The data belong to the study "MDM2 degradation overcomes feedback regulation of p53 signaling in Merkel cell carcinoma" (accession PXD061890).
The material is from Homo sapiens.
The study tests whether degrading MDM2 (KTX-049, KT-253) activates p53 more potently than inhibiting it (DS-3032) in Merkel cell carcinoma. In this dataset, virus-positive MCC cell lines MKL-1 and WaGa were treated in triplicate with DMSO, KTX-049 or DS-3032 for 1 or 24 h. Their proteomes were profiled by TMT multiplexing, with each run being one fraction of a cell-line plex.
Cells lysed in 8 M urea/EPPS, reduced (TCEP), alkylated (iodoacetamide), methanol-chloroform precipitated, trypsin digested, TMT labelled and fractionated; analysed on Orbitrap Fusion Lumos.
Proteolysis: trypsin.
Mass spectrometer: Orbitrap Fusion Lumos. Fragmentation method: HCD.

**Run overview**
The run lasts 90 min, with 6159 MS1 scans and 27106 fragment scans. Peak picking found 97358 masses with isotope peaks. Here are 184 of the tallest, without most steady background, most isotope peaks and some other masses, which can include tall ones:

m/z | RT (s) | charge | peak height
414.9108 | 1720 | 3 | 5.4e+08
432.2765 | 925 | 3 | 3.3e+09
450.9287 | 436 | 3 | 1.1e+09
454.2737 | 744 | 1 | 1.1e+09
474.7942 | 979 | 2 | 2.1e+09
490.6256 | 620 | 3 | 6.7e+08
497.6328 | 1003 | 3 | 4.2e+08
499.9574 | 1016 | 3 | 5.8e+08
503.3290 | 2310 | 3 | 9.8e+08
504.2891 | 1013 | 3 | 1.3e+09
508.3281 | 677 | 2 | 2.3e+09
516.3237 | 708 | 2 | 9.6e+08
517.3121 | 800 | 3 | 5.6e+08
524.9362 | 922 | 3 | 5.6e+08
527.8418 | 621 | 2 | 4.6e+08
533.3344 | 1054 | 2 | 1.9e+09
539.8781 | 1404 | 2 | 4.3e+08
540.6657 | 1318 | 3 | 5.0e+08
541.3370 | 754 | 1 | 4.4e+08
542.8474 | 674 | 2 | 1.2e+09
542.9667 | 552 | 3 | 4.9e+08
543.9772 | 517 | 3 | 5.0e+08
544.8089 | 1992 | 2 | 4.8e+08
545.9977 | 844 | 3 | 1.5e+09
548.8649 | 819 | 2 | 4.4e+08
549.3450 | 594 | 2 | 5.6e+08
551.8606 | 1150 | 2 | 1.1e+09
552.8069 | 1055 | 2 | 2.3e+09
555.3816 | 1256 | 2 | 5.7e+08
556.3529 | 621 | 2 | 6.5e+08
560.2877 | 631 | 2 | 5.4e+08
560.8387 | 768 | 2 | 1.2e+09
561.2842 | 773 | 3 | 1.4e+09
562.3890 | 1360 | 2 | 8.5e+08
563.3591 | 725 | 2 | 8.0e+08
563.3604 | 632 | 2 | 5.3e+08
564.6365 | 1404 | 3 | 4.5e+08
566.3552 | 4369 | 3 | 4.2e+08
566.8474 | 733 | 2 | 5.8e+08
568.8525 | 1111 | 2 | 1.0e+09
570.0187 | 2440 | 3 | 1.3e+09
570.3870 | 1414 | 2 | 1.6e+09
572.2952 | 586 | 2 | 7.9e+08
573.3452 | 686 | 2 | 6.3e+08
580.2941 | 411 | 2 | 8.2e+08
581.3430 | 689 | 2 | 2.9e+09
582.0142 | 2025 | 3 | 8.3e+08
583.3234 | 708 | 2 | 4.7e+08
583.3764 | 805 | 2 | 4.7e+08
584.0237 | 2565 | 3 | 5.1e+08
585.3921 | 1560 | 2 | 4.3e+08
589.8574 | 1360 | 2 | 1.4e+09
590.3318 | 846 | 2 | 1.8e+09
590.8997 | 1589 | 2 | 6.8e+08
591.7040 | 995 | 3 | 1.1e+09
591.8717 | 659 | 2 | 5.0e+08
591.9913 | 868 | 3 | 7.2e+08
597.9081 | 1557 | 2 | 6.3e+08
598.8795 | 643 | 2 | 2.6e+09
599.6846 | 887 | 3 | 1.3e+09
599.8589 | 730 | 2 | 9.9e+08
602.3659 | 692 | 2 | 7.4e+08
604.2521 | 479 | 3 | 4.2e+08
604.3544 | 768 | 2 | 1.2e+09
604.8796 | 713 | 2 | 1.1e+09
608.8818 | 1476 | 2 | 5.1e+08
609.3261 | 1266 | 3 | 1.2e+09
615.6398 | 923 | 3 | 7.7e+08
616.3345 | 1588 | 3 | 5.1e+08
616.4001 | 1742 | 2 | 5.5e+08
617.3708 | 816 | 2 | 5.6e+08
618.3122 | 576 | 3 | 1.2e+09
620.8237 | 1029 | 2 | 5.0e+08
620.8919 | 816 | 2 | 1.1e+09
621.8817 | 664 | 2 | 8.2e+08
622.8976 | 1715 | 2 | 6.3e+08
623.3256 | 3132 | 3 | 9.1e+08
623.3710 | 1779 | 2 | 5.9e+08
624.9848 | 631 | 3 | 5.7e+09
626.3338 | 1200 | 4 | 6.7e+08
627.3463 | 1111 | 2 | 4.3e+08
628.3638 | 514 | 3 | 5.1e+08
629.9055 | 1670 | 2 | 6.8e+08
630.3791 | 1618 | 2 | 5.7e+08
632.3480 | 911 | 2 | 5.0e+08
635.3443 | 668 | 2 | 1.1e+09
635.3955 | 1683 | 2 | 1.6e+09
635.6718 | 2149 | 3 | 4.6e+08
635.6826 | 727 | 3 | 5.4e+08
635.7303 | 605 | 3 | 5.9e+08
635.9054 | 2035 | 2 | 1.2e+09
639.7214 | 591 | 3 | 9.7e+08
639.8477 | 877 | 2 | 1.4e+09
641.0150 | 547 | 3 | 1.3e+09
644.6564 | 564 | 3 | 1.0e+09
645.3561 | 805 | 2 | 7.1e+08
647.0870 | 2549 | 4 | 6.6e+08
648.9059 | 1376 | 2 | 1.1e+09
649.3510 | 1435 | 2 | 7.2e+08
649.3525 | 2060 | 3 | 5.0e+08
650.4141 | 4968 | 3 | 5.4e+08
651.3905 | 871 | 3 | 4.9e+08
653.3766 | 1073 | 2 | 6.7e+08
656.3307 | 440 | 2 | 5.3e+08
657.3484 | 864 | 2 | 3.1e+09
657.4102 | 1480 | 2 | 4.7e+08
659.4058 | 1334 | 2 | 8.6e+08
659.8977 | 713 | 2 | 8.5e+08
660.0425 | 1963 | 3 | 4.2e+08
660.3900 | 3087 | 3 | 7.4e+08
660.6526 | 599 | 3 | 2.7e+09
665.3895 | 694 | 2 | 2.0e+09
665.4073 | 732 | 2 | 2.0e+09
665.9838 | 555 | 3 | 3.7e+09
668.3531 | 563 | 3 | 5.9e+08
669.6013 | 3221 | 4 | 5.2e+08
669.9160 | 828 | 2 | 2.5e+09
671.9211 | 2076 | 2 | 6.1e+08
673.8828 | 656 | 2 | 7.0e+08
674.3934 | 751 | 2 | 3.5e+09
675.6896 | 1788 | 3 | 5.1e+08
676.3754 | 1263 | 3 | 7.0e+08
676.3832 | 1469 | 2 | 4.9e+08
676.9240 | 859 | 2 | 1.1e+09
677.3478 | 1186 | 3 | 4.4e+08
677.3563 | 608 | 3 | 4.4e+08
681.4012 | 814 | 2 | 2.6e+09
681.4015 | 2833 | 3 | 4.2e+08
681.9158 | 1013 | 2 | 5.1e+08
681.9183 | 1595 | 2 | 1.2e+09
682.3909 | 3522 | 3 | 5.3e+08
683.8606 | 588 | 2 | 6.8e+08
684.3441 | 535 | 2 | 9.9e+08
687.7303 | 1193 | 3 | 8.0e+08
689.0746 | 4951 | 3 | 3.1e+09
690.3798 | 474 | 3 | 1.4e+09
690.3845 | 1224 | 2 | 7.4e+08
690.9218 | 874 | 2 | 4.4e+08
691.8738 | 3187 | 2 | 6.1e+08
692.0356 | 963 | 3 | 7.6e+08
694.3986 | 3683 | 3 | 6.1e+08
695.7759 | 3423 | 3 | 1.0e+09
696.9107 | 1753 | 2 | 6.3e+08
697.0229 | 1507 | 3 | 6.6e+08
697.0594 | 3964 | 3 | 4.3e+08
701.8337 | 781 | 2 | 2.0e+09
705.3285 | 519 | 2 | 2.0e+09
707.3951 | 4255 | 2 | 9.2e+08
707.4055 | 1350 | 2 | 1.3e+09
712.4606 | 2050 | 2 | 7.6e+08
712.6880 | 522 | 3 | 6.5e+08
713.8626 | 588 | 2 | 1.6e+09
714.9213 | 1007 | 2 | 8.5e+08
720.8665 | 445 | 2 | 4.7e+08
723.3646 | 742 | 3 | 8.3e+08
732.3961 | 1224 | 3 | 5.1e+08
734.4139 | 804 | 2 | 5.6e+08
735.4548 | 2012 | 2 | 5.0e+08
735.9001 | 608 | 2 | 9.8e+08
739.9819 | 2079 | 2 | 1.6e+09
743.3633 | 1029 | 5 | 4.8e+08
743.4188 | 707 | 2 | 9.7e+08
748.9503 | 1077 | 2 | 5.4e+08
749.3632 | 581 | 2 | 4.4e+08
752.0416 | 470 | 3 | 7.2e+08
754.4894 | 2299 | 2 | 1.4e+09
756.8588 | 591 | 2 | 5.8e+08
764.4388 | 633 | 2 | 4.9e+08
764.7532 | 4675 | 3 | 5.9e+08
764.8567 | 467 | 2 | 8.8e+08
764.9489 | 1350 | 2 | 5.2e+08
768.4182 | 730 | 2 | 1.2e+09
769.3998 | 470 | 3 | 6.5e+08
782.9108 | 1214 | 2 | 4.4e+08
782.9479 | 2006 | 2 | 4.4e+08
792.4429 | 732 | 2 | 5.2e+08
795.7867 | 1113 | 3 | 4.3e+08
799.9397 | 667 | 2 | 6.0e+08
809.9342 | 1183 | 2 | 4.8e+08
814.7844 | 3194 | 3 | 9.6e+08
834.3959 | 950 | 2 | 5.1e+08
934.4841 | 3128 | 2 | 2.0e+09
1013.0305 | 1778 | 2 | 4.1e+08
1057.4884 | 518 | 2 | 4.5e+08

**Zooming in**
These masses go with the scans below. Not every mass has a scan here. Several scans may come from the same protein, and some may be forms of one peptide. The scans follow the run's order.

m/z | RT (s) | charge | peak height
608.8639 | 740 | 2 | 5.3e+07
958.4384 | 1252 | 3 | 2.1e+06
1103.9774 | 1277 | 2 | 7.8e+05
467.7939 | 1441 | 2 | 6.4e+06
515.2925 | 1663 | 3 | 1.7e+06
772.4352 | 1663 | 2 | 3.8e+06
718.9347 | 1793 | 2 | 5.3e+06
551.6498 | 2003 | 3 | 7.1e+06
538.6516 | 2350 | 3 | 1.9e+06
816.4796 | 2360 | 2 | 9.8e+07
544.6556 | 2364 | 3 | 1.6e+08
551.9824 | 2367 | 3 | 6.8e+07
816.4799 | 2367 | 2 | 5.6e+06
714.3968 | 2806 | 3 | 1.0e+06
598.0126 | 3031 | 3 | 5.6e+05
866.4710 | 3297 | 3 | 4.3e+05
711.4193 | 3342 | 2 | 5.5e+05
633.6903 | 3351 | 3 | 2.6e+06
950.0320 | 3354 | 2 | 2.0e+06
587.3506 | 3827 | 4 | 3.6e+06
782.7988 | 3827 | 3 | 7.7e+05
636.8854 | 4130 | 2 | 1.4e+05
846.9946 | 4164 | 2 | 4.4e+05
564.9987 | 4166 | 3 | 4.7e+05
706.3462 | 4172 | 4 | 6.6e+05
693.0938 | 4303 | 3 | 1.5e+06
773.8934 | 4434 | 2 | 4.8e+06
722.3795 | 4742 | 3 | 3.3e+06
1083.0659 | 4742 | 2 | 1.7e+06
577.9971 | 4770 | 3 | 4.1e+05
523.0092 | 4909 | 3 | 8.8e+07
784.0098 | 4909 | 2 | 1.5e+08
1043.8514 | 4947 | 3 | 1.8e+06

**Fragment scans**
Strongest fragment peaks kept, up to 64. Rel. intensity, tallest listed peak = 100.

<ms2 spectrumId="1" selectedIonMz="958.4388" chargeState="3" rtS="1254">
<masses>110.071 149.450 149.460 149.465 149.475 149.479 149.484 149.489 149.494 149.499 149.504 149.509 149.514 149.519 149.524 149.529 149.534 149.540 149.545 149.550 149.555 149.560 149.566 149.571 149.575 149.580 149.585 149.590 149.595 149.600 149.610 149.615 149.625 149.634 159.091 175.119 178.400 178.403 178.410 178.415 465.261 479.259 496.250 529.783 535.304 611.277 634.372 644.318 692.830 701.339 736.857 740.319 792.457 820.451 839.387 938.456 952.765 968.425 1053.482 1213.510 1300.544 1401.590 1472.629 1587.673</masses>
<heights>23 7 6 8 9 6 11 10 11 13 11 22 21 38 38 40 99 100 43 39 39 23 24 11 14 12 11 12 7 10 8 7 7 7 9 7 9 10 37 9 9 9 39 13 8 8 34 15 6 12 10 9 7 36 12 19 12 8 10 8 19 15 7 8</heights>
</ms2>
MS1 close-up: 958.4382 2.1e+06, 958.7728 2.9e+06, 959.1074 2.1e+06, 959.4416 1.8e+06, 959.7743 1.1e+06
Ranked matches: {"(tmtpro)-ETVWHTNDNATSC(cam)DVVEDTGYR": 0.99}
Marked peaks:
y4 496.250
b4 820.451
b3 634.372
imm. H 110.071
y11 1300.544
y8 938.456
y12 1401.590
b8^2 644.318
b6^2 529.783
parent-17^3 952.765
y7 839.387
b9^2 701.339
b10^2 736.857
y9 1053.482
imm. W 159.091
b5^2 479.259
y6 740.319
y5 611.277
b14^2 968.425
y10 1213.510
b2 535.304
a4 792.457
y13 1472.629
y1 175.119
b9-17^2 692.830

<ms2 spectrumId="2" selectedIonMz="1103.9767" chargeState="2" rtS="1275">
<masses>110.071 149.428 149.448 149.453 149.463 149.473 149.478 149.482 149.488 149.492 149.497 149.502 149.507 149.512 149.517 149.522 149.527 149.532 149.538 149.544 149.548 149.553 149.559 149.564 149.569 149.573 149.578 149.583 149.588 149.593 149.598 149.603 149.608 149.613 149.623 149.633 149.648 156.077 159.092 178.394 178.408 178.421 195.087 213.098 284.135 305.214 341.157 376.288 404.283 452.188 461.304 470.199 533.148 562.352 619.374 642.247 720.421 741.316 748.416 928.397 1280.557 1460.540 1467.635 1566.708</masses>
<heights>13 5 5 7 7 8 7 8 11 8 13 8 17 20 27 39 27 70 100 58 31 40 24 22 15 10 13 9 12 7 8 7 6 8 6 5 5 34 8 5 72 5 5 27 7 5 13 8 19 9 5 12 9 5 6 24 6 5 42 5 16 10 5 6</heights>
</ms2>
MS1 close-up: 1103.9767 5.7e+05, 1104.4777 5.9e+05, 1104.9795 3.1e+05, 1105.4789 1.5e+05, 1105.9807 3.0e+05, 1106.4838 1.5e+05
Ranked matches: {"(tmtpro)-VGTGEPC(cam)C(cam)DWVGDEGAGH": 0.99}
Marked peaks:
b5 748.416
y1 156.077
y2 213.098
y7 642.247
b1 404.283
b9 1280.557
y4 341.157
imm. H 110.071
y5 470.199
int(PC(cam)C(cam)D) 533.148
y5-18 452.188
imm. W 159.092
a1 376.288
y3 284.135
a5 720.421
b4 619.374
b3 562.352
y2-18 195.087
y8 741.316
b2 461.304
tag ion 305.214

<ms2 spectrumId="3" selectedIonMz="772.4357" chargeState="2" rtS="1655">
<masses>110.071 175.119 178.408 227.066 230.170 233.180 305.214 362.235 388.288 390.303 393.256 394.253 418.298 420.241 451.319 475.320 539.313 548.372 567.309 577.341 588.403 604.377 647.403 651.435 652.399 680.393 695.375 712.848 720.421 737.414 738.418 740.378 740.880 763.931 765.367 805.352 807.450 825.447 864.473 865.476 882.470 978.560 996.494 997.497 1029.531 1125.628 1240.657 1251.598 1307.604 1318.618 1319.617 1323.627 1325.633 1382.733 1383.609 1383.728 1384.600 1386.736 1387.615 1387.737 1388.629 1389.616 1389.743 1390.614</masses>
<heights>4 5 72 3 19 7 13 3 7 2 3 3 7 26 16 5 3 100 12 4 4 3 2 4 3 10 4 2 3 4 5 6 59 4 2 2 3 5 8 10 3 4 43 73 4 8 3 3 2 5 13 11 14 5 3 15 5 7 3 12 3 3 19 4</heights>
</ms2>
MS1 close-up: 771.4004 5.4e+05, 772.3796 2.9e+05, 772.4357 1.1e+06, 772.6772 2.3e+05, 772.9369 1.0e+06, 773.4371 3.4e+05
Ranked matches: {"(tmtpro)-DFLGSGDPK(tmtpro)": 0.99}
Marked peaks:
y2 548.372
b7 996.494
b1 420.241
y1 451.319
tag ion 305.214
b2 567.309
b3 680.393
y6 864.473
b4 737.414
y5 807.450
y4 720.421
a3 652.399
a2 539.313

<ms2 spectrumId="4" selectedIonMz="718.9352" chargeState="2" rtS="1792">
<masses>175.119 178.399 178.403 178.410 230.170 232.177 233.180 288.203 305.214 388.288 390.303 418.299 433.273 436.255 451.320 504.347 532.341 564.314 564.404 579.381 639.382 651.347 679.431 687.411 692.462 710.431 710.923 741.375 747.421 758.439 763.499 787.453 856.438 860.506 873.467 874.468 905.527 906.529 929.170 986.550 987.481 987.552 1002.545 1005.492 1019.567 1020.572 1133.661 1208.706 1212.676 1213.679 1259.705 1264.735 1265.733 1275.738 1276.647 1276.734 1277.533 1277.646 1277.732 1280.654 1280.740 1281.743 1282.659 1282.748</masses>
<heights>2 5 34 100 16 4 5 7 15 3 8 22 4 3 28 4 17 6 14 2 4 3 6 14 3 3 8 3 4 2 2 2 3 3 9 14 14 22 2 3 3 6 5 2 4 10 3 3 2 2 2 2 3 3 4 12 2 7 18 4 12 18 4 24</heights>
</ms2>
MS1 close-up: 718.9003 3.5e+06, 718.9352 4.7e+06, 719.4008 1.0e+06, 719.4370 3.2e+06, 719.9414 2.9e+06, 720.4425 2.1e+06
Ranked matches: {"(tmtpro)-LNPEDIK(tmtpro)": 0.99}
Marked peaks:
y1 451.320
b1 418.299
b2 532.341
tag ion 305.214
y2 564.404
y5 905.527
b5 873.467
a1 390.303
y3 679.431
y6-17 1002.545
a2 504.347
y6 1019.567
b5-17 856.438
b6 986.550
b4 758.439

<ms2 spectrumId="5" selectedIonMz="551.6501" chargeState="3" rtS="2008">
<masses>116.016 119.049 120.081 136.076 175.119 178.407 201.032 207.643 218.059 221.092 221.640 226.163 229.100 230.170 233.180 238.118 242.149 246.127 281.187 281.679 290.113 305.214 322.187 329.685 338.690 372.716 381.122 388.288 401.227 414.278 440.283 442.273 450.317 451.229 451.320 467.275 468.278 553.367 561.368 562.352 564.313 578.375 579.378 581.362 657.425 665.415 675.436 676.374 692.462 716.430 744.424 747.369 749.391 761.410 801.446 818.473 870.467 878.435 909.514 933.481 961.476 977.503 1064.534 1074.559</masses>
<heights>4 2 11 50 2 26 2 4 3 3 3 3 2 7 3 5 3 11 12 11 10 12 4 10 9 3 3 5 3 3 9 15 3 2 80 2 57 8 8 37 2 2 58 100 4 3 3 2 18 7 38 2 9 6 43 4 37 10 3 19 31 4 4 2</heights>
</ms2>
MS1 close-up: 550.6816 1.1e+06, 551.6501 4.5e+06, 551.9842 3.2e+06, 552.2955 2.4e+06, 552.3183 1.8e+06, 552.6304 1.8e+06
Ranked matches: {"(tmtpro)-YIYGC(cam)LQK(tmtpro)": 0.99}
Marked peaks:
b2 581.362
y1 451.320
y2 579.378
b1 468.278
imm. Y 136.076
b4 801.446
b3 744.424
y2-17 562.352
b5 961.476
a5 933.481
y3 692.462
tag ion 305.214
y2-17^2 281.679
a1 440.283
a2 553.367
y2-18 561.368
a3 716.430
y1^2 226.163
int(YG) 221.092
int(GC(cam)) 218.059
int(LQ) 242.149
y5 909.514
y3-17 675.436
int(YGC(cam)) 381.122
b6 1074.559

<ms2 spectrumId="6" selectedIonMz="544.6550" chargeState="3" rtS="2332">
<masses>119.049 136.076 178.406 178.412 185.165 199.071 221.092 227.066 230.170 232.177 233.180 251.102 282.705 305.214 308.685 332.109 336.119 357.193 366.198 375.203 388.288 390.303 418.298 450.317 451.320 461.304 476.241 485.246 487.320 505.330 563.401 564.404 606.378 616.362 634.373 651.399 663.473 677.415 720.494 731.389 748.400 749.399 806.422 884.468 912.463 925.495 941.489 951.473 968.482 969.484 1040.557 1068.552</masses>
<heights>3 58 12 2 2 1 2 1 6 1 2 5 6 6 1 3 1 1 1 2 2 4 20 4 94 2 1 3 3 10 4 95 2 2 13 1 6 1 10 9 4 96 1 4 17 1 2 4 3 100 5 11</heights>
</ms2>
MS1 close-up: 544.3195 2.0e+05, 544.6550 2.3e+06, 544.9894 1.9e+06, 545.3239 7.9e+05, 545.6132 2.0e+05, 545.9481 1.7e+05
Ranked matches: {"(tmtpro)-LSEDYGVLK(tmtpro)": 0.99}
Marked peaks:
b6 969.484
b4 749.399
y2 564.404
y1 451.320
imm. Y 136.076
b1 418.298
b5 912.463
b3 634.373
b7 1068.552
y4 720.494
b2 505.330
b4-18 731.389
tag ion 305.214
y3 663.473
y2^2 282.705
a7 1040.557
a5 884.468
b6-18 951.473
a1 390.303
int(SED) 332.109
b2-18 487.320
a6 941.489
b3-18 616.362
int(YG) 221.092
a3 606.378
int(DYG) 336.119

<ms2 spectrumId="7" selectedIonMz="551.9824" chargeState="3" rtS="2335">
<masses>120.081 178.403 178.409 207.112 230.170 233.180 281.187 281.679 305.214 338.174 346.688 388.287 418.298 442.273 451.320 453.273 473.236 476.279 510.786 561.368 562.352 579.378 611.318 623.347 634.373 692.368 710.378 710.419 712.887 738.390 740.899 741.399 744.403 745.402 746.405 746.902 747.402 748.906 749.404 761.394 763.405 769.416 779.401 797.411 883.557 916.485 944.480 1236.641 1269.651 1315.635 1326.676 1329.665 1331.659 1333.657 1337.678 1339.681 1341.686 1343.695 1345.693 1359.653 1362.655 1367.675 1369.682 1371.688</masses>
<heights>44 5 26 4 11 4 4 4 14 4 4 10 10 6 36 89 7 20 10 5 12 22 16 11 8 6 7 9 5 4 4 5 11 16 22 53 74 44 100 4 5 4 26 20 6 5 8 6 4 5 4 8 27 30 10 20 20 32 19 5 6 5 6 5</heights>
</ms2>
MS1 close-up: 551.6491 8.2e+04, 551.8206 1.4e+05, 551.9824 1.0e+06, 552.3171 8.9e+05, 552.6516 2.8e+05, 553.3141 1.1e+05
Ranked matches: {"(tmtpro)-LSEDYGVLK(tmtpro) plus a sodium ion in place of a proton (+21.982 Da), site not determined": 0.30}
Marked peaks:
y1 451.320
tag ion 305.214
y6^2 510.786
b1 418.298
b3 634.373
y5 883.557
y8 1236.641

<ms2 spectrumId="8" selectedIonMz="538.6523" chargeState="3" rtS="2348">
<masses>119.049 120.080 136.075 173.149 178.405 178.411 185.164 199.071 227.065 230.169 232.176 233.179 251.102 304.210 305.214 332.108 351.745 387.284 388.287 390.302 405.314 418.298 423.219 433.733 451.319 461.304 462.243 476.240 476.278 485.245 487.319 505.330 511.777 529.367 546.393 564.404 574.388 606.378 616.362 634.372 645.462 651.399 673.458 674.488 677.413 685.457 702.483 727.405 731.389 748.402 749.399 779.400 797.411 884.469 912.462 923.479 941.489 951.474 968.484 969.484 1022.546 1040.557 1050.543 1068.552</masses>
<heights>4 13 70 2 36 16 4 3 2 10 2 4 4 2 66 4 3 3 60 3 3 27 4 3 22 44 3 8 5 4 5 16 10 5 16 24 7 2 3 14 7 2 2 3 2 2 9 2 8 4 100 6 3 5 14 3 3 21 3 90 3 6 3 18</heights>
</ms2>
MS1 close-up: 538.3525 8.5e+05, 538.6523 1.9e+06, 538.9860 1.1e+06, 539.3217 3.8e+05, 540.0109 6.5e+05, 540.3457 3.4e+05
Ranked matches: no reliable match

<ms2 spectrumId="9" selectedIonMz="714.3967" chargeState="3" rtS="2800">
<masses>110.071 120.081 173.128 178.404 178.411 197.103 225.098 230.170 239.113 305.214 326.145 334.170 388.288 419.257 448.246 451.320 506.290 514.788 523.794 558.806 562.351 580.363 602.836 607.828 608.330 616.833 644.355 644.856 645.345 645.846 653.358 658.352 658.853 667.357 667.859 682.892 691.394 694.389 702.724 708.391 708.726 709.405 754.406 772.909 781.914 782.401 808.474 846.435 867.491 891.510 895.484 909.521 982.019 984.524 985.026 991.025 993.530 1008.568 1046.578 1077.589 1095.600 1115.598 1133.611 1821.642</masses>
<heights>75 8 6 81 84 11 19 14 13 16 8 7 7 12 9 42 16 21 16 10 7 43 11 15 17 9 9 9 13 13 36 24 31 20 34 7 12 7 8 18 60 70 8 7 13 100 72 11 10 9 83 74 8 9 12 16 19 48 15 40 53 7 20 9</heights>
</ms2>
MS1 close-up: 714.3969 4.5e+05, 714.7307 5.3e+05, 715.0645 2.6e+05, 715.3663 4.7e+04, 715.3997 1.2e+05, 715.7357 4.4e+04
Ranked matches: {"(tmtpro)-NSFELLSHTVEEK(tmtpro)": 0.99}
Marked peaks:
b4 782.401
b5 895.484
imm. H 110.071
y5 909.521
y4 808.474
y3 709.405
parent-17^3 708.726
b7 1095.600
b6 1008.568
y2 580.363
y1 451.320
b7-18 1077.589
b3 653.358
b9-18^2 iso1 658.853
b9-18^2 658.352
y6-18^2 514.788
b9^2 667.357
y7 1133.611
int(SH) 225.098
parent-18^3 708.391
b8-18^2 iso1 608.330
y6^2 523.794
b2 506.290
tag ion 305.214
y6 1046.578
b8-18^2 607.828
int(HT) 239.113
y3-18 691.394
b1 419.257
int(SH-28) 197.103
a5 867.491
b8^2 616.833
y5-18 891.510
a4 754.406
imm. F 120.081
int(SHT) 326.145
y7-18 1115.598
y2-18 562.351

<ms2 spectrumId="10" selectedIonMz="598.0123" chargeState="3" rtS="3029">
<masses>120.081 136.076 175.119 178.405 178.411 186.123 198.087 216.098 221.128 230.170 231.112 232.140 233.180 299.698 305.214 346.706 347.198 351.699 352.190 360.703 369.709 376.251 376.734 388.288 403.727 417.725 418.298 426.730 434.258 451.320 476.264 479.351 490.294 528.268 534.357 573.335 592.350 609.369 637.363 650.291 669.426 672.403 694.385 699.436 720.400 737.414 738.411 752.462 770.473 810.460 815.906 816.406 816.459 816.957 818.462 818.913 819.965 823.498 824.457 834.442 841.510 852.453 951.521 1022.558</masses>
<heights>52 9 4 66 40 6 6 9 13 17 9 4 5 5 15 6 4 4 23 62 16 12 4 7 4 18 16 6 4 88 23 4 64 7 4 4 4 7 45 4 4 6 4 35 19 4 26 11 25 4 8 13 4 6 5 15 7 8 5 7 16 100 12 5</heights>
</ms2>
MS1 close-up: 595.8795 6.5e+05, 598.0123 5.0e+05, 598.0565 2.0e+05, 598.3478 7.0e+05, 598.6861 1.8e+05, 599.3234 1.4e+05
Ranked matches: {"(tmtpro)-ANFTNVAATFK(tmtpro)": 0.99}
Marked peaks:
b5 852.453
y1 451.320
b2 490.294
imm. F 120.081
b3 637.363
y3 699.436
b4 738.411
y4 770.473
b4-18 720.400
y5 841.510
tag ion 305.214
b1 376.251
b6 951.521
y4-18 752.462
int(TN) 216.098
y5-18 823.498
b5-18 834.442
a3 609.369
int(TN-18) 198.087
a5 824.457
y2^2 299.698
b7 1022.558
y4-18^2 376.734

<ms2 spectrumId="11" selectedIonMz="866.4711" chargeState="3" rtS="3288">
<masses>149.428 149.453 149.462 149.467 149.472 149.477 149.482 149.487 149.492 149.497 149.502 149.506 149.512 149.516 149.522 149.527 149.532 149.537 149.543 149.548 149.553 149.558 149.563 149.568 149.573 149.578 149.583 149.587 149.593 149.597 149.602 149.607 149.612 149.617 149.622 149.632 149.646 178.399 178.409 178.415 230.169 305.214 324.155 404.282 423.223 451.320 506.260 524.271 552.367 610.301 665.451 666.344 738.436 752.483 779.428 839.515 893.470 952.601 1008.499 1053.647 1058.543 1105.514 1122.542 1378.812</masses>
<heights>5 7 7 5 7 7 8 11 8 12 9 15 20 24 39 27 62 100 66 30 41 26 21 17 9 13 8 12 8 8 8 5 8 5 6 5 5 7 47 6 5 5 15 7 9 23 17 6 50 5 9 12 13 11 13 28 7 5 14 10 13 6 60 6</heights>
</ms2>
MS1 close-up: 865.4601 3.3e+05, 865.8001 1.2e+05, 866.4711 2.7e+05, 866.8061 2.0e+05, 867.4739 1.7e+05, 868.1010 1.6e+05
Ranked matches: {"(tmtpro)-VM(ox)DINDNPPEVTISSITK(tmtpro)": 0.99}
Marked peaks:
b7 1122.542
y2 552.367
y5 839.515
y1 451.320
int(PPE) 324.155
b6 1008.499
y11^2 738.436
b4 779.428
b7-64 1058.543
b3 666.344
y4 752.483
y7 1053.647
y3 665.451
int(PPEV) 423.223
b1 404.282
b5 893.470
y10 1378.812
b7-17 1105.514
int(PPEVT) 524.271
tag ion 305.214
y6 952.601

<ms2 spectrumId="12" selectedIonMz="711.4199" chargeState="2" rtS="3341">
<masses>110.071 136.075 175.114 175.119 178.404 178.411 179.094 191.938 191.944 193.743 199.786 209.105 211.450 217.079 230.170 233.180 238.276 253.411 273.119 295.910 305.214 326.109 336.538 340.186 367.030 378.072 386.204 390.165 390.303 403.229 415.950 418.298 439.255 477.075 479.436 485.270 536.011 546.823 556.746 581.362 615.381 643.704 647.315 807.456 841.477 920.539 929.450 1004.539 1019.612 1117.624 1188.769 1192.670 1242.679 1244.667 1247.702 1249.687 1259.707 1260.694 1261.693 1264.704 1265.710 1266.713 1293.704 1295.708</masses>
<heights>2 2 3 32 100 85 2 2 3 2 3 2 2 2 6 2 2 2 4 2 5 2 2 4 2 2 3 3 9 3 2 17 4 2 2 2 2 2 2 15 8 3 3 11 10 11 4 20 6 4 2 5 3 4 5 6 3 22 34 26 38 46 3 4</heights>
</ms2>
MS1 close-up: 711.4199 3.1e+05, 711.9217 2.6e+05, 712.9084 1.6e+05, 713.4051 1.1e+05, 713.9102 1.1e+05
Ranked matches: {"(tmtpro)-IYPELVLDR": 0.99}
Marked peaks:
y1 175.119
y8 1004.539
b1 418.298
b2 581.362
b5 920.539
b4 807.456
y7 841.477
a1 390.303
y5 615.381
b6 1019.612
tag ion 305.214
int(PELV) 439.255
y2-17 273.119
int(PEL) 340.186
y3 403.229
int(YPE) 390.165
y3-17 386.204
imm. Y 136.075
y4-17 485.270

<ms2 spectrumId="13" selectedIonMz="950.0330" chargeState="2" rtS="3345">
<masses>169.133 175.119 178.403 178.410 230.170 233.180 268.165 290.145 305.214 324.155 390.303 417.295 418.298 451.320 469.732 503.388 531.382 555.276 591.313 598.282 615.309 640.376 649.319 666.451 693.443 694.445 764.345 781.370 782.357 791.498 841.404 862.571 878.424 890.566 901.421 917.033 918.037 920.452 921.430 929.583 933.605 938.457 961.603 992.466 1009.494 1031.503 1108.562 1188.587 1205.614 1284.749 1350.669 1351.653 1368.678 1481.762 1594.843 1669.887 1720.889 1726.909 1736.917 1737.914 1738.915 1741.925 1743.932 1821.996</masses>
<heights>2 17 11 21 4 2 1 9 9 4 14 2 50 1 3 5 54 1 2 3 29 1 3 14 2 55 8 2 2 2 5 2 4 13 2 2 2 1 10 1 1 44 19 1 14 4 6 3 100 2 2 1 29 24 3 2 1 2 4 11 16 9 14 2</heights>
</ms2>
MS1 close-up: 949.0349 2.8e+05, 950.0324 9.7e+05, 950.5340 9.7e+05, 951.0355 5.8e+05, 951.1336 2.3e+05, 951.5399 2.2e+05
Ranked matches: {"(tmtpro)-LLYPVAPPEPVEDR": 0.99}
Marked peaks:
y11 1205.614
b3 694.445
b2 531.382
b1 418.298
y8 938.457
y5 615.309
y12 1368.678
y13 1481.762
b6 961.603
y1 175.119
a1 390.303
y9 1009.494
a3 666.451
b5 890.566
y8-17 921.430
y2 290.145
tag ion 305.214
y10 1108.562
a2 503.388
y7 841.404
int(PPE) 324.155
y5-17 598.282
int(PPEPVE) 649.319
y11-17 1188.587
y8^2 469.732
b4 791.498
int(PVAPPE) 591.313
a5 862.571
b9 1284.749
y12-18 1350.669
y9-17 992.466
int(PVA) 268.165
a6 933.605
y8-18 920.452
y12-17 1351.653

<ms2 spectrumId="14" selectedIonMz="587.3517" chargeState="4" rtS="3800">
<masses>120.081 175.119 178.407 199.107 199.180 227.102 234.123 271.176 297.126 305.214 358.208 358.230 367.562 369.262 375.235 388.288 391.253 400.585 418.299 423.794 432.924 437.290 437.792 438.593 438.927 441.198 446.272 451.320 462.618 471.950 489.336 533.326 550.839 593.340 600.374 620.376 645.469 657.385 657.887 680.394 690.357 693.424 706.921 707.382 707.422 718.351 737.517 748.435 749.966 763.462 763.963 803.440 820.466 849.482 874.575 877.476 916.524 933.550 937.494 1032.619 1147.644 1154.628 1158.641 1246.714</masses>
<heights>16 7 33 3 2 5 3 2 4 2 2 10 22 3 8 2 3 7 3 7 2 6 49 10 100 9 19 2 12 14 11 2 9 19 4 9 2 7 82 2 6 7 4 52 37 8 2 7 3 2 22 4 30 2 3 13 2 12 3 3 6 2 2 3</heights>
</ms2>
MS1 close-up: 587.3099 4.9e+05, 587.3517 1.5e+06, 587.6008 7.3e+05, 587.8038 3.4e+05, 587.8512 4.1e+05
Ranked matches: {"(tmtpro)-K(tmtpro)HPEVDVLINFASLR": 0.99}
Marked peaks:
b6^3 438.927
b6^2 657.887
y6 707.382
b2^2 437.792
b7^2 707.422
y7 820.466
b4^3 367.562
b8^2 763.963
y4 446.272
y5 593.340
imm. F 120.081
b7^3 471.950
y8 933.550
int(PEVD) 441.198
b4^2 550.839
y3 375.235
b5^3 400.585
y1 175.119
y6-17 690.357
y10 1147.644
int(PE) 227.102
y7-17 803.440
b5^2 600.374
b2 874.575
b1^2 369.262
y9 1032.619
int(PE-28) 199.107
y11 1246.714
y8-17 916.524
b1 737.517
y2-17 271.176
tag ion 305.214
y3-17 358.208

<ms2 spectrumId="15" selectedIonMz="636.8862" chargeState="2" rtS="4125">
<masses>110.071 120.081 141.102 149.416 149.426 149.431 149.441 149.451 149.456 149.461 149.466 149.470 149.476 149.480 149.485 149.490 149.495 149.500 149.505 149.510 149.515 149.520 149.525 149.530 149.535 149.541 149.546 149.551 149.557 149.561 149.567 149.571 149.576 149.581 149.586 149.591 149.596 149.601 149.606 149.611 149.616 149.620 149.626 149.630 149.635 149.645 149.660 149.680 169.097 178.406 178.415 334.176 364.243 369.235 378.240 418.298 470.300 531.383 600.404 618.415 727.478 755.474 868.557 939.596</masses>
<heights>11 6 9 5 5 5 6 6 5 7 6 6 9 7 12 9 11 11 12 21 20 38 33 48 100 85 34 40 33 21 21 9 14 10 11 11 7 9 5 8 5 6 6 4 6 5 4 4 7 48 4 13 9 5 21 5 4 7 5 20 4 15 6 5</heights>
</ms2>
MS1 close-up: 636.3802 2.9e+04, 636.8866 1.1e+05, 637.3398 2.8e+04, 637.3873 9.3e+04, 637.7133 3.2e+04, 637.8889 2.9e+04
Ranked matches: {"(tmtpro)-ILSHIAPAF": 0.70}
Marked peaks:
b4^2 378.240
b3 618.415
b4 755.474
y3 334.176
imm. H 110.071
b2 531.383
imm. F 120.081
b5 868.557
b3-18 600.404
b4-18^2 369.235
b6 939.596
b1 418.298
a4 727.478
b6^2 470.300

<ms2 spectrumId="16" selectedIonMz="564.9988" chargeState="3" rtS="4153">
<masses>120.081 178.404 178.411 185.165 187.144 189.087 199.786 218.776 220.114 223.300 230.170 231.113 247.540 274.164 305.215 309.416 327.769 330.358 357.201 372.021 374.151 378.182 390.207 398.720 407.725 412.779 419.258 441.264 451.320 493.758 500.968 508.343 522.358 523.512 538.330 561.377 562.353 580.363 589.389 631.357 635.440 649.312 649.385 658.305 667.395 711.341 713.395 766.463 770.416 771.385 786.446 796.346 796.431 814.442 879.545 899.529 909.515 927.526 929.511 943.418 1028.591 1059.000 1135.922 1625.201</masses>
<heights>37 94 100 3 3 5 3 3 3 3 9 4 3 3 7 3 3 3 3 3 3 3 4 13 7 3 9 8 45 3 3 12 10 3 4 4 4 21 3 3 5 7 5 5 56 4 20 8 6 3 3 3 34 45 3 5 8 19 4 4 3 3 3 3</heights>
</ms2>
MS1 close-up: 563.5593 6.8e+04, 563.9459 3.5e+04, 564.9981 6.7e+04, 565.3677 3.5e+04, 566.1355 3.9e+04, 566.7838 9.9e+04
Ranked matches: {"(tmtpro)-NFFTLVSEK(tmtpro)": 0.99}
Marked peaks:
y3 667.395
y1 451.320
b4 814.442
imm. F 120.081
b4-18 796.431
y2 580.363
b3 713.395
b5 927.526
b1 419.258
b5-18 909.515
y4 766.463
tag ion 305.215
y3-18 649.385
a5 899.529
y2-18 562.353
a2 538.330
a4 786.446
y5 879.545

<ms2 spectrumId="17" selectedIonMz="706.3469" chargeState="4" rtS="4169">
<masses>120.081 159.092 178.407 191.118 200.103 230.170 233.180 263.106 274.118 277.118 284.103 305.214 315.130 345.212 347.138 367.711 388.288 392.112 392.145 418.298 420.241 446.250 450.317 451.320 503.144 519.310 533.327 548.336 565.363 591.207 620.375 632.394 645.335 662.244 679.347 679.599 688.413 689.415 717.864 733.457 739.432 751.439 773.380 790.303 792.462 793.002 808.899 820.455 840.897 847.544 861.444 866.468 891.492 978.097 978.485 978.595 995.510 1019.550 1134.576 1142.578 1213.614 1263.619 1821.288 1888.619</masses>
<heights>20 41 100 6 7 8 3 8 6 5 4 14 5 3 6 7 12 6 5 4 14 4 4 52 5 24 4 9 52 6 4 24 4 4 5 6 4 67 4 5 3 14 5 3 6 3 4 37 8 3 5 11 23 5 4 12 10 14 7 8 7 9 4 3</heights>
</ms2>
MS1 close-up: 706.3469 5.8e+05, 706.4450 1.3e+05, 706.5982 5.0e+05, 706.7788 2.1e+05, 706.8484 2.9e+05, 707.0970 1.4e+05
Ranked matches: {"(tmtpro)-DVLGMAQDEM(ox)AQAFEDWNK(tmtpro)": 0.99}
Marked peaks:
b4 689.415
y1 451.320
y2 565.363
imm. W 159.092
b5 820.455
b2 519.310
b3 632.394
b6 891.492
imm. F 120.081
b7 1019.550
y3 751.439
tag ion 305.214
b1 420.241
y4 866.468
y5 995.510
y2-17 548.336
b9 1263.619
y6 1142.578
y3-17^2 367.711
y7 1213.614
b8 1134.576
int(AQ) 200.103
a5 792.462
int(DEM(ox)) 392.112
int(M(ox)AQ) 347.138
int(AQD) 315.130
int(FE) 277.118
int(FED) 392.145
y5-17 978.485

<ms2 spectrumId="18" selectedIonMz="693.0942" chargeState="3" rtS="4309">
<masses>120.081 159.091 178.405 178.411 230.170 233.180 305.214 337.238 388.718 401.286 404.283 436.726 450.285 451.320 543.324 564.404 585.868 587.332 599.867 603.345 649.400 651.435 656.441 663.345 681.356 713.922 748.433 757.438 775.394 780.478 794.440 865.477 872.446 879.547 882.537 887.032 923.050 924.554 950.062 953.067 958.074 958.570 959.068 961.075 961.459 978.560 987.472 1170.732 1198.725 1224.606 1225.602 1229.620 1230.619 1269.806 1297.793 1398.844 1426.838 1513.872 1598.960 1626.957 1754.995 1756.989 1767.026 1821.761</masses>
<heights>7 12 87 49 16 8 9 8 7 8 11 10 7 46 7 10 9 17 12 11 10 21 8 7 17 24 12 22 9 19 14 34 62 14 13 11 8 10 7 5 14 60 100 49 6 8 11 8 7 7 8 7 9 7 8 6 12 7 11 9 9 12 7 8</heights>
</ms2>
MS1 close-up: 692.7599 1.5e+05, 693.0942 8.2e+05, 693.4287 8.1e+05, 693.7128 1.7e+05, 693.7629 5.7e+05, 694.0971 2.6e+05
Ranked matches: {"(tmtpro)-VIRPEWIVESIK(tmtpro)": 0.99}
Marked peaks:
y1 451.320
b9^2 713.922
b10^2 757.438
y3 651.435
y4 780.478
y5 879.547
b5-17 882.537
b9 1426.838
imm. W 159.091
b7^2 599.867
b10-18^2 748.433
b1 404.283
a11 1598.960
b8^2 649.400
y2 564.404
tag ion 305.214
b11 1626.957
b3-17 656.441
a7 1170.732
b8 1297.793
b3^2 337.238
b7 1198.725
b5^2 450.285
b6^2 543.324
b10 1513.872
a8 1269.806
a9 1398.844

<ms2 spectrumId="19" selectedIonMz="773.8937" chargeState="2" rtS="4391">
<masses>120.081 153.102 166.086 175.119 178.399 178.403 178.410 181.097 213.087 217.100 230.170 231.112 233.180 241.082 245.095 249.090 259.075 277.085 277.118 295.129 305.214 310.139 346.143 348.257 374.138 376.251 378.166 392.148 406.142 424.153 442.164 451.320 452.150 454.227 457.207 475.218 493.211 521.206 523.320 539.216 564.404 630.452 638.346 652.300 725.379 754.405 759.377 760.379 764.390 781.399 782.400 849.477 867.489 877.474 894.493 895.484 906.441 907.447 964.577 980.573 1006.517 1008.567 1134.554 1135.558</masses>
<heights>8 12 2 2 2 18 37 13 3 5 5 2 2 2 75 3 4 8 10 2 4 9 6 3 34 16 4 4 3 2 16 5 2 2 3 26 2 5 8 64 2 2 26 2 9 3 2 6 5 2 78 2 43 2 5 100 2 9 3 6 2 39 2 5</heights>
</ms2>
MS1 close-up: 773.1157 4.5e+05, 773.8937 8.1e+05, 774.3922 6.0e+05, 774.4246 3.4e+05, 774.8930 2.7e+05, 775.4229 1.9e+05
Ranked matches: {"(tmtpro)-AFDSGIIPM(ox)EF": 0.99}
Marked peaks:
b6 895.484
b5 782.400
int(PM(ox)) 245.095
y4 539.216
a6 867.489
b7 1008.567
int(PM(ox)E) 374.138
b3 638.346
y4-64 475.218
y3 442.164
b1 376.251
y2-18 277.118
b4 725.379
b2 523.320
int(M(ox)E) 277.085
imm. F 120.081
a7 980.573
b5-18 764.390
int(PM(ox)-28) 217.100
y4-18 521.206
y3-64 378.166
tag ion 305.214
int(M(ox)E-18) 259.075
int(M(ox)E-28) 249.090
a1 348.257
a5 754.405
y3-18 424.153
y5 652.300
y1 166.086
y2 295.129
b6-18 877.474

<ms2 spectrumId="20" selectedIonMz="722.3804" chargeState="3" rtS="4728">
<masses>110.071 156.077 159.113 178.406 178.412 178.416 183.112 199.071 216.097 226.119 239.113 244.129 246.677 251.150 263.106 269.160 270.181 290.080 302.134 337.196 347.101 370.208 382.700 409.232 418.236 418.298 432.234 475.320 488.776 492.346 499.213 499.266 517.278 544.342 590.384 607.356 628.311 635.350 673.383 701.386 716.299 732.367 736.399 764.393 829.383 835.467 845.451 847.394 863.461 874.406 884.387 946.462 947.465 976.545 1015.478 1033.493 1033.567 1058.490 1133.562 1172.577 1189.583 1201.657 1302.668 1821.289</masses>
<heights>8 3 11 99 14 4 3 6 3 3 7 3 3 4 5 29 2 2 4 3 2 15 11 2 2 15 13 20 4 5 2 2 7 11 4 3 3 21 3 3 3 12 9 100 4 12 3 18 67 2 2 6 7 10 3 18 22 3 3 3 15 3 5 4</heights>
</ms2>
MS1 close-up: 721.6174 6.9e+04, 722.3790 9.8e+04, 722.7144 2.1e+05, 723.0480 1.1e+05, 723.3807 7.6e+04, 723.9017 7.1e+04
Ranked matches: {"(tmtpro)-LGC(cam)EVLGVSVDSQFTHL": 0.99}
Marked peaks:
b4 764.393
b5 863.461
y2 269.160
b7 1033.567
b3 635.350
b2 475.320
y9 1033.493
y7 847.394
y3 370.208
b1 418.298
y11 1189.583
y6 732.367
a5 835.467
b6 976.545
a4 736.399
imm. H 110.071
y8 iso1 947.465
y4 517.278
int(TH) 239.113
y8 946.462
y12 1302.668
y2-18 251.150
int(SVD) 302.134
y7-18 829.383
b9-18 1201.657
y9-18 1015.478
a3 607.356
int(GVS-18) 226.119
b5-18 845.451
y5-17 628.311
int(GVS) 244.129
int(SQ) 216.097
int(C(cam)E) 290.080
int(GC(cam)E) 347.101
y4-18 499.266
int(VLG) 270.181

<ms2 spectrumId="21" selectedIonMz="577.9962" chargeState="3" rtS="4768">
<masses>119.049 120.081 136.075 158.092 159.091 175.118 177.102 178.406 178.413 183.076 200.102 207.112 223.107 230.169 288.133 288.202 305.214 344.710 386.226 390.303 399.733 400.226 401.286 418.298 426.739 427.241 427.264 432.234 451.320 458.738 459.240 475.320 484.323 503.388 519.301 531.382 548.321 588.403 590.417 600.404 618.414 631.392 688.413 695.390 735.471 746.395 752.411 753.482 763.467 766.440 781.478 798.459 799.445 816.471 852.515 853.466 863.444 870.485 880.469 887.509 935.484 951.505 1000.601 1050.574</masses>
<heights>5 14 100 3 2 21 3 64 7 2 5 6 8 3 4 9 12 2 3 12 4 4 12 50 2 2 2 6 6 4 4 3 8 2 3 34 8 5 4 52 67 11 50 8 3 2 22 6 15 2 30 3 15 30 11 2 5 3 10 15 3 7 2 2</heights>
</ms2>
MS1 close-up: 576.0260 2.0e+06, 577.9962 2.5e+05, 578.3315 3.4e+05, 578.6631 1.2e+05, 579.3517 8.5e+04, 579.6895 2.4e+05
Ranked matches: {"(tmtpro)-IISYAQGFM(ox)LLR": 0.99}
Marked peaks:
imm. Y 136.075
b3 618.414
b3-18 600.404
y6-64 688.413
b1 418.298
b2 531.382
b4 781.478
y7-64 816.471
y6 752.411
y1 175.118
y8-64 887.509
b4-18 763.467
imm. F 120.081
a1 390.303
y3 401.286
tag ion 305.214
y5-64 631.392
b5 852.515
y7 880.469
y2 288.202
y5 695.390
y4-64 484.323
y4 548.321
y8 951.505
a4 753.482
y7-17 863.444
int(AQ) 200.102
a3 590.417
y1-17 158.092
a2 503.388
y9-64 1050.574

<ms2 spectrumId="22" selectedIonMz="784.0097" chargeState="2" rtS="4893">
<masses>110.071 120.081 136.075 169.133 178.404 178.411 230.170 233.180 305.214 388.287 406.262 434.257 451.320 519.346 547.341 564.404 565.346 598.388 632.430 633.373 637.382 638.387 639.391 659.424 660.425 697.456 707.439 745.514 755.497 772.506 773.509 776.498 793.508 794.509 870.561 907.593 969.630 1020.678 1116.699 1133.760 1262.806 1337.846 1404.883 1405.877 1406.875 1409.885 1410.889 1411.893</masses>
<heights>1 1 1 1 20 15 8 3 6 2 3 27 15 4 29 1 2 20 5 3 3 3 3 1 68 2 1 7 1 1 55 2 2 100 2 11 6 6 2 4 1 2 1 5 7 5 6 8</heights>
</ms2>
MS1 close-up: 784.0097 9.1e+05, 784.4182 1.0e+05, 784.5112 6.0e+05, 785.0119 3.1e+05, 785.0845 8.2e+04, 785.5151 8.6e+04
Ranked matches: {"(tmtpro)-EILIPVFK(tmtpro)": 0.99}
Marked peaks:
y4 794.509
b3 660.425
b4 773.509
b2 547.341
b1 434.257
y2 598.388
y1 451.320
y5 907.593
a4 745.514
tag ion 305.214
y6 1020.678
b6 969.630
a3 632.430
y7 1133.760
a2 519.346
a1 406.262
y3 697.456
b7 1116.699
b5 870.561
y4-18 776.498
imm. F 120.081
b4-18 755.497

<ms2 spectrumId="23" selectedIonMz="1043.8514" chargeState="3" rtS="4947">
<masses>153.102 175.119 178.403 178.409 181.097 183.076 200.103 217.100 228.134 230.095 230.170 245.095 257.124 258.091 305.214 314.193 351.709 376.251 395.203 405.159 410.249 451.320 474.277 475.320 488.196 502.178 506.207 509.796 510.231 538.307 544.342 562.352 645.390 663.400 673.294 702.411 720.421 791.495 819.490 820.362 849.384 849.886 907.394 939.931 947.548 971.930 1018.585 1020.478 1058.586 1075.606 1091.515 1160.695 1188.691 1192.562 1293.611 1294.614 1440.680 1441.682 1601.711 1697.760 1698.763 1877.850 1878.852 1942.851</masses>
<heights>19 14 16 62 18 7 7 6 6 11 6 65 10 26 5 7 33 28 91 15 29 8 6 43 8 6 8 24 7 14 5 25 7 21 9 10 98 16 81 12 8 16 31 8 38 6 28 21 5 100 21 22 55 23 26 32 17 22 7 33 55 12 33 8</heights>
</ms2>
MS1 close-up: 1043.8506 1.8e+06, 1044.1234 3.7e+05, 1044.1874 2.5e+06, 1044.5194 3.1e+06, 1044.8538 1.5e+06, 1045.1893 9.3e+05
Ranked matches: {"(tmtpro)-AVSTGVQAGIPM(ox)PC(cam)FTTALSFYDGYR": 0.99}
Marked peaks:
b9 1075.606
b5 720.421
y3 395.203
b6 819.490
int(PM(ox)) 245.095
b10 1188.691
y14 iso1 1698.763
b2 475.320
b7 947.548
y14 1697.760
y11 iso1 1294.614
y7 907.394
b1 376.251
b8 1018.585
y11 1293.611
int(PC(cam)) 258.091
b3 562.352
y10 1192.562
y12 iso1 1441.682
a10 1160.695
b4 663.400
y9 1091.515
y8 1020.478
y12 1440.680
y14^2 iso1 849.886
a6 791.495
int(PC(cam)F) 405.159
y1 175.119
y6 820.362
y16-64 1877.850
int(PC(cam)-28) 230.095
int(QAG) 257.124
b5-18 702.411
y5 673.294
y14^2 849.384
int(PC(cam)FT) 506.207
int(QA) 200.103
b4-18 645.390
y4 510.231
int(PM(ox)PC(cam)) 502.178
int(PM(ox)-28) 217.100
int(VQ) 228.134
b9-17 1058.586
tag ion 305.214
b3-18 544.342

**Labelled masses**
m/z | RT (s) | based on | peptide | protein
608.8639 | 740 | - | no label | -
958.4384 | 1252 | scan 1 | (tmtpro)-ETVWHTNDNATSC(cam)DVVEDTGYR | AGTPBP1
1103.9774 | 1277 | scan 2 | (tmtpro)-VGTGEPC(cam)C(cam)DWVGDEGAGH | PGD
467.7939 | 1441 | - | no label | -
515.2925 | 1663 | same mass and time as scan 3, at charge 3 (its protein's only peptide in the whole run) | (tmtpro)-DFLGSGDPK(tmtpro) | IFT122 (rests on one peptide)
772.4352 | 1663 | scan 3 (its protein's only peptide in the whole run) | (tmtpro)-DFLGSGDPK(tmtpro) | IFT122 (rests on one peptide)
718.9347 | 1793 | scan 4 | (tmtpro)-LNPEDIK(tmtpro) | ACLY
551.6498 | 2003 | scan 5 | (tmtpro)-YIYGC(cam)LQK(tmtpro) | RASA1
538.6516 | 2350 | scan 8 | no label | -
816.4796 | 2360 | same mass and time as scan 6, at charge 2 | (tmtpro)-LSEDYGVLK(tmtpro) | PRDX2
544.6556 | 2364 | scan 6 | (tmtpro)-LSEDYGVLK(tmtpro) | PRDX2
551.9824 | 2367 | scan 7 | (tmtpro)-LSEDYGVLK(tmtpro) and a sodium ion in place of a proton (+21.982 Da), position not fixed by the fragments (only a guess) | PRDX2, if the peptide is right
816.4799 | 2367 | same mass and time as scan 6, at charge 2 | (tmtpro)-LSEDYGVLK(tmtpro) | PRDX2
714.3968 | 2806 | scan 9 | (tmtpro)-NSFELLSHTVEEK(tmtpro) | COPS6
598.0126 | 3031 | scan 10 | (tmtpro)-ANFTNVAATFK(tmtpro) | ACLY
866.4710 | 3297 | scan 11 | (tmtpro)-VM(ox)DINDNPPEVTISSITK(tmtpro) | PCDHB14
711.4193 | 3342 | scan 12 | (tmtpro)-IYPELVLDR | PCDHB14
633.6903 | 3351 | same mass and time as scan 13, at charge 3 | (tmtpro)-LLYPVAPPEPVEDR | RASA1
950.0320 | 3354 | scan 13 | (tmtpro)-LLYPVAPPEPVEDR | RASA1
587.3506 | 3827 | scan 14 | (tmtpro)-K(tmtpro)HPEVDVLINFASLR | ACLY
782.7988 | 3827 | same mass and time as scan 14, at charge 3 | (tmtpro)-K(tmtpro)HPEVDVLINFASLR | ACLY
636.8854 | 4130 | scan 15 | (tmtpro)-ILSHIAPAF (uncertain) | AGTPBP1, if the peptide is right
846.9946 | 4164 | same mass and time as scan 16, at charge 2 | (tmtpro)-NFFTLVSEK(tmtpro) | PCDHB14
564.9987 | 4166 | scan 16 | (tmtpro)-NFFTLVSEK(tmtpro) | PCDHB14
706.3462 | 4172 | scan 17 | (tmtpro)-DVLGMAQDEM(ox)AQAFEDWNK(tmtpro) | PGD
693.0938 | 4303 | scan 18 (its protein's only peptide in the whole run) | (tmtpro)-VIRPEWIVESIK(tmtpro) | REV1 (rests on one peptide)
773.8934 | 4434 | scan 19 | (tmtpro)-AFDSGIIPM(ox)EF | ACLY
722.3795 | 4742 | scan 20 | (tmtpro)-LGC(cam)EVLGVSVDSQFTHL | PRDX2
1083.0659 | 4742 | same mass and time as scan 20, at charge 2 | (tmtpro)-LGC(cam)EVLGVSVDSQFTHL | PRDX2
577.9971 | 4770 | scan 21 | (tmtpro)-IISYAQGFM(ox)LLR | PGD
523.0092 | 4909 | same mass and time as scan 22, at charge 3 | (tmtpro)-EILIPVFK(tmtpro) | ACLY
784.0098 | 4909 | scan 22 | (tmtpro)-EILIPVFK(tmtpro) | ACLY
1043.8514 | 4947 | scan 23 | (tmtpro)-AVSTGVQAGIPM(ox)PC(cam)FTTALSFYDGYR | PGD

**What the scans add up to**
- Scans 2, 17, 21 and 23: 4 peptides of 6-phosphogluconate dehydrogenase, decarboxylating (PGD, P52209). These scans cover residues 164-181, 207-225, 332-343 and 409-434 of its 483 residues.
- Scans 4, 10, 14, 19 and 22: 5 peptides of ATP-citrate synthase (ACLY, P53396). These scans cover residues 160-166, 345-355, 547-554, 562-576 and 949-959 of its 1101 residues.
- Scans 5 and 13: 2 peptides of Ras GTPase-activating protein 1 (RASA1, P20936). These scans cover residues 268-281 and 872-879 of its 1047 residues.
- Scans 6 and 20: 2 peptides of Peroxiredoxin-2 (PRDX2, P32119). These scans cover residues 68-84 and 111-119 of its 198 residues. Scan 7 may belong here too.
- Scans 11, 12 and 16: 3 peptides of Protocadherin beta-14 (PCDHB14, Q9Y5E9). These scans cover residues 190-198, 337-354 and 399-407 of its 798 residues.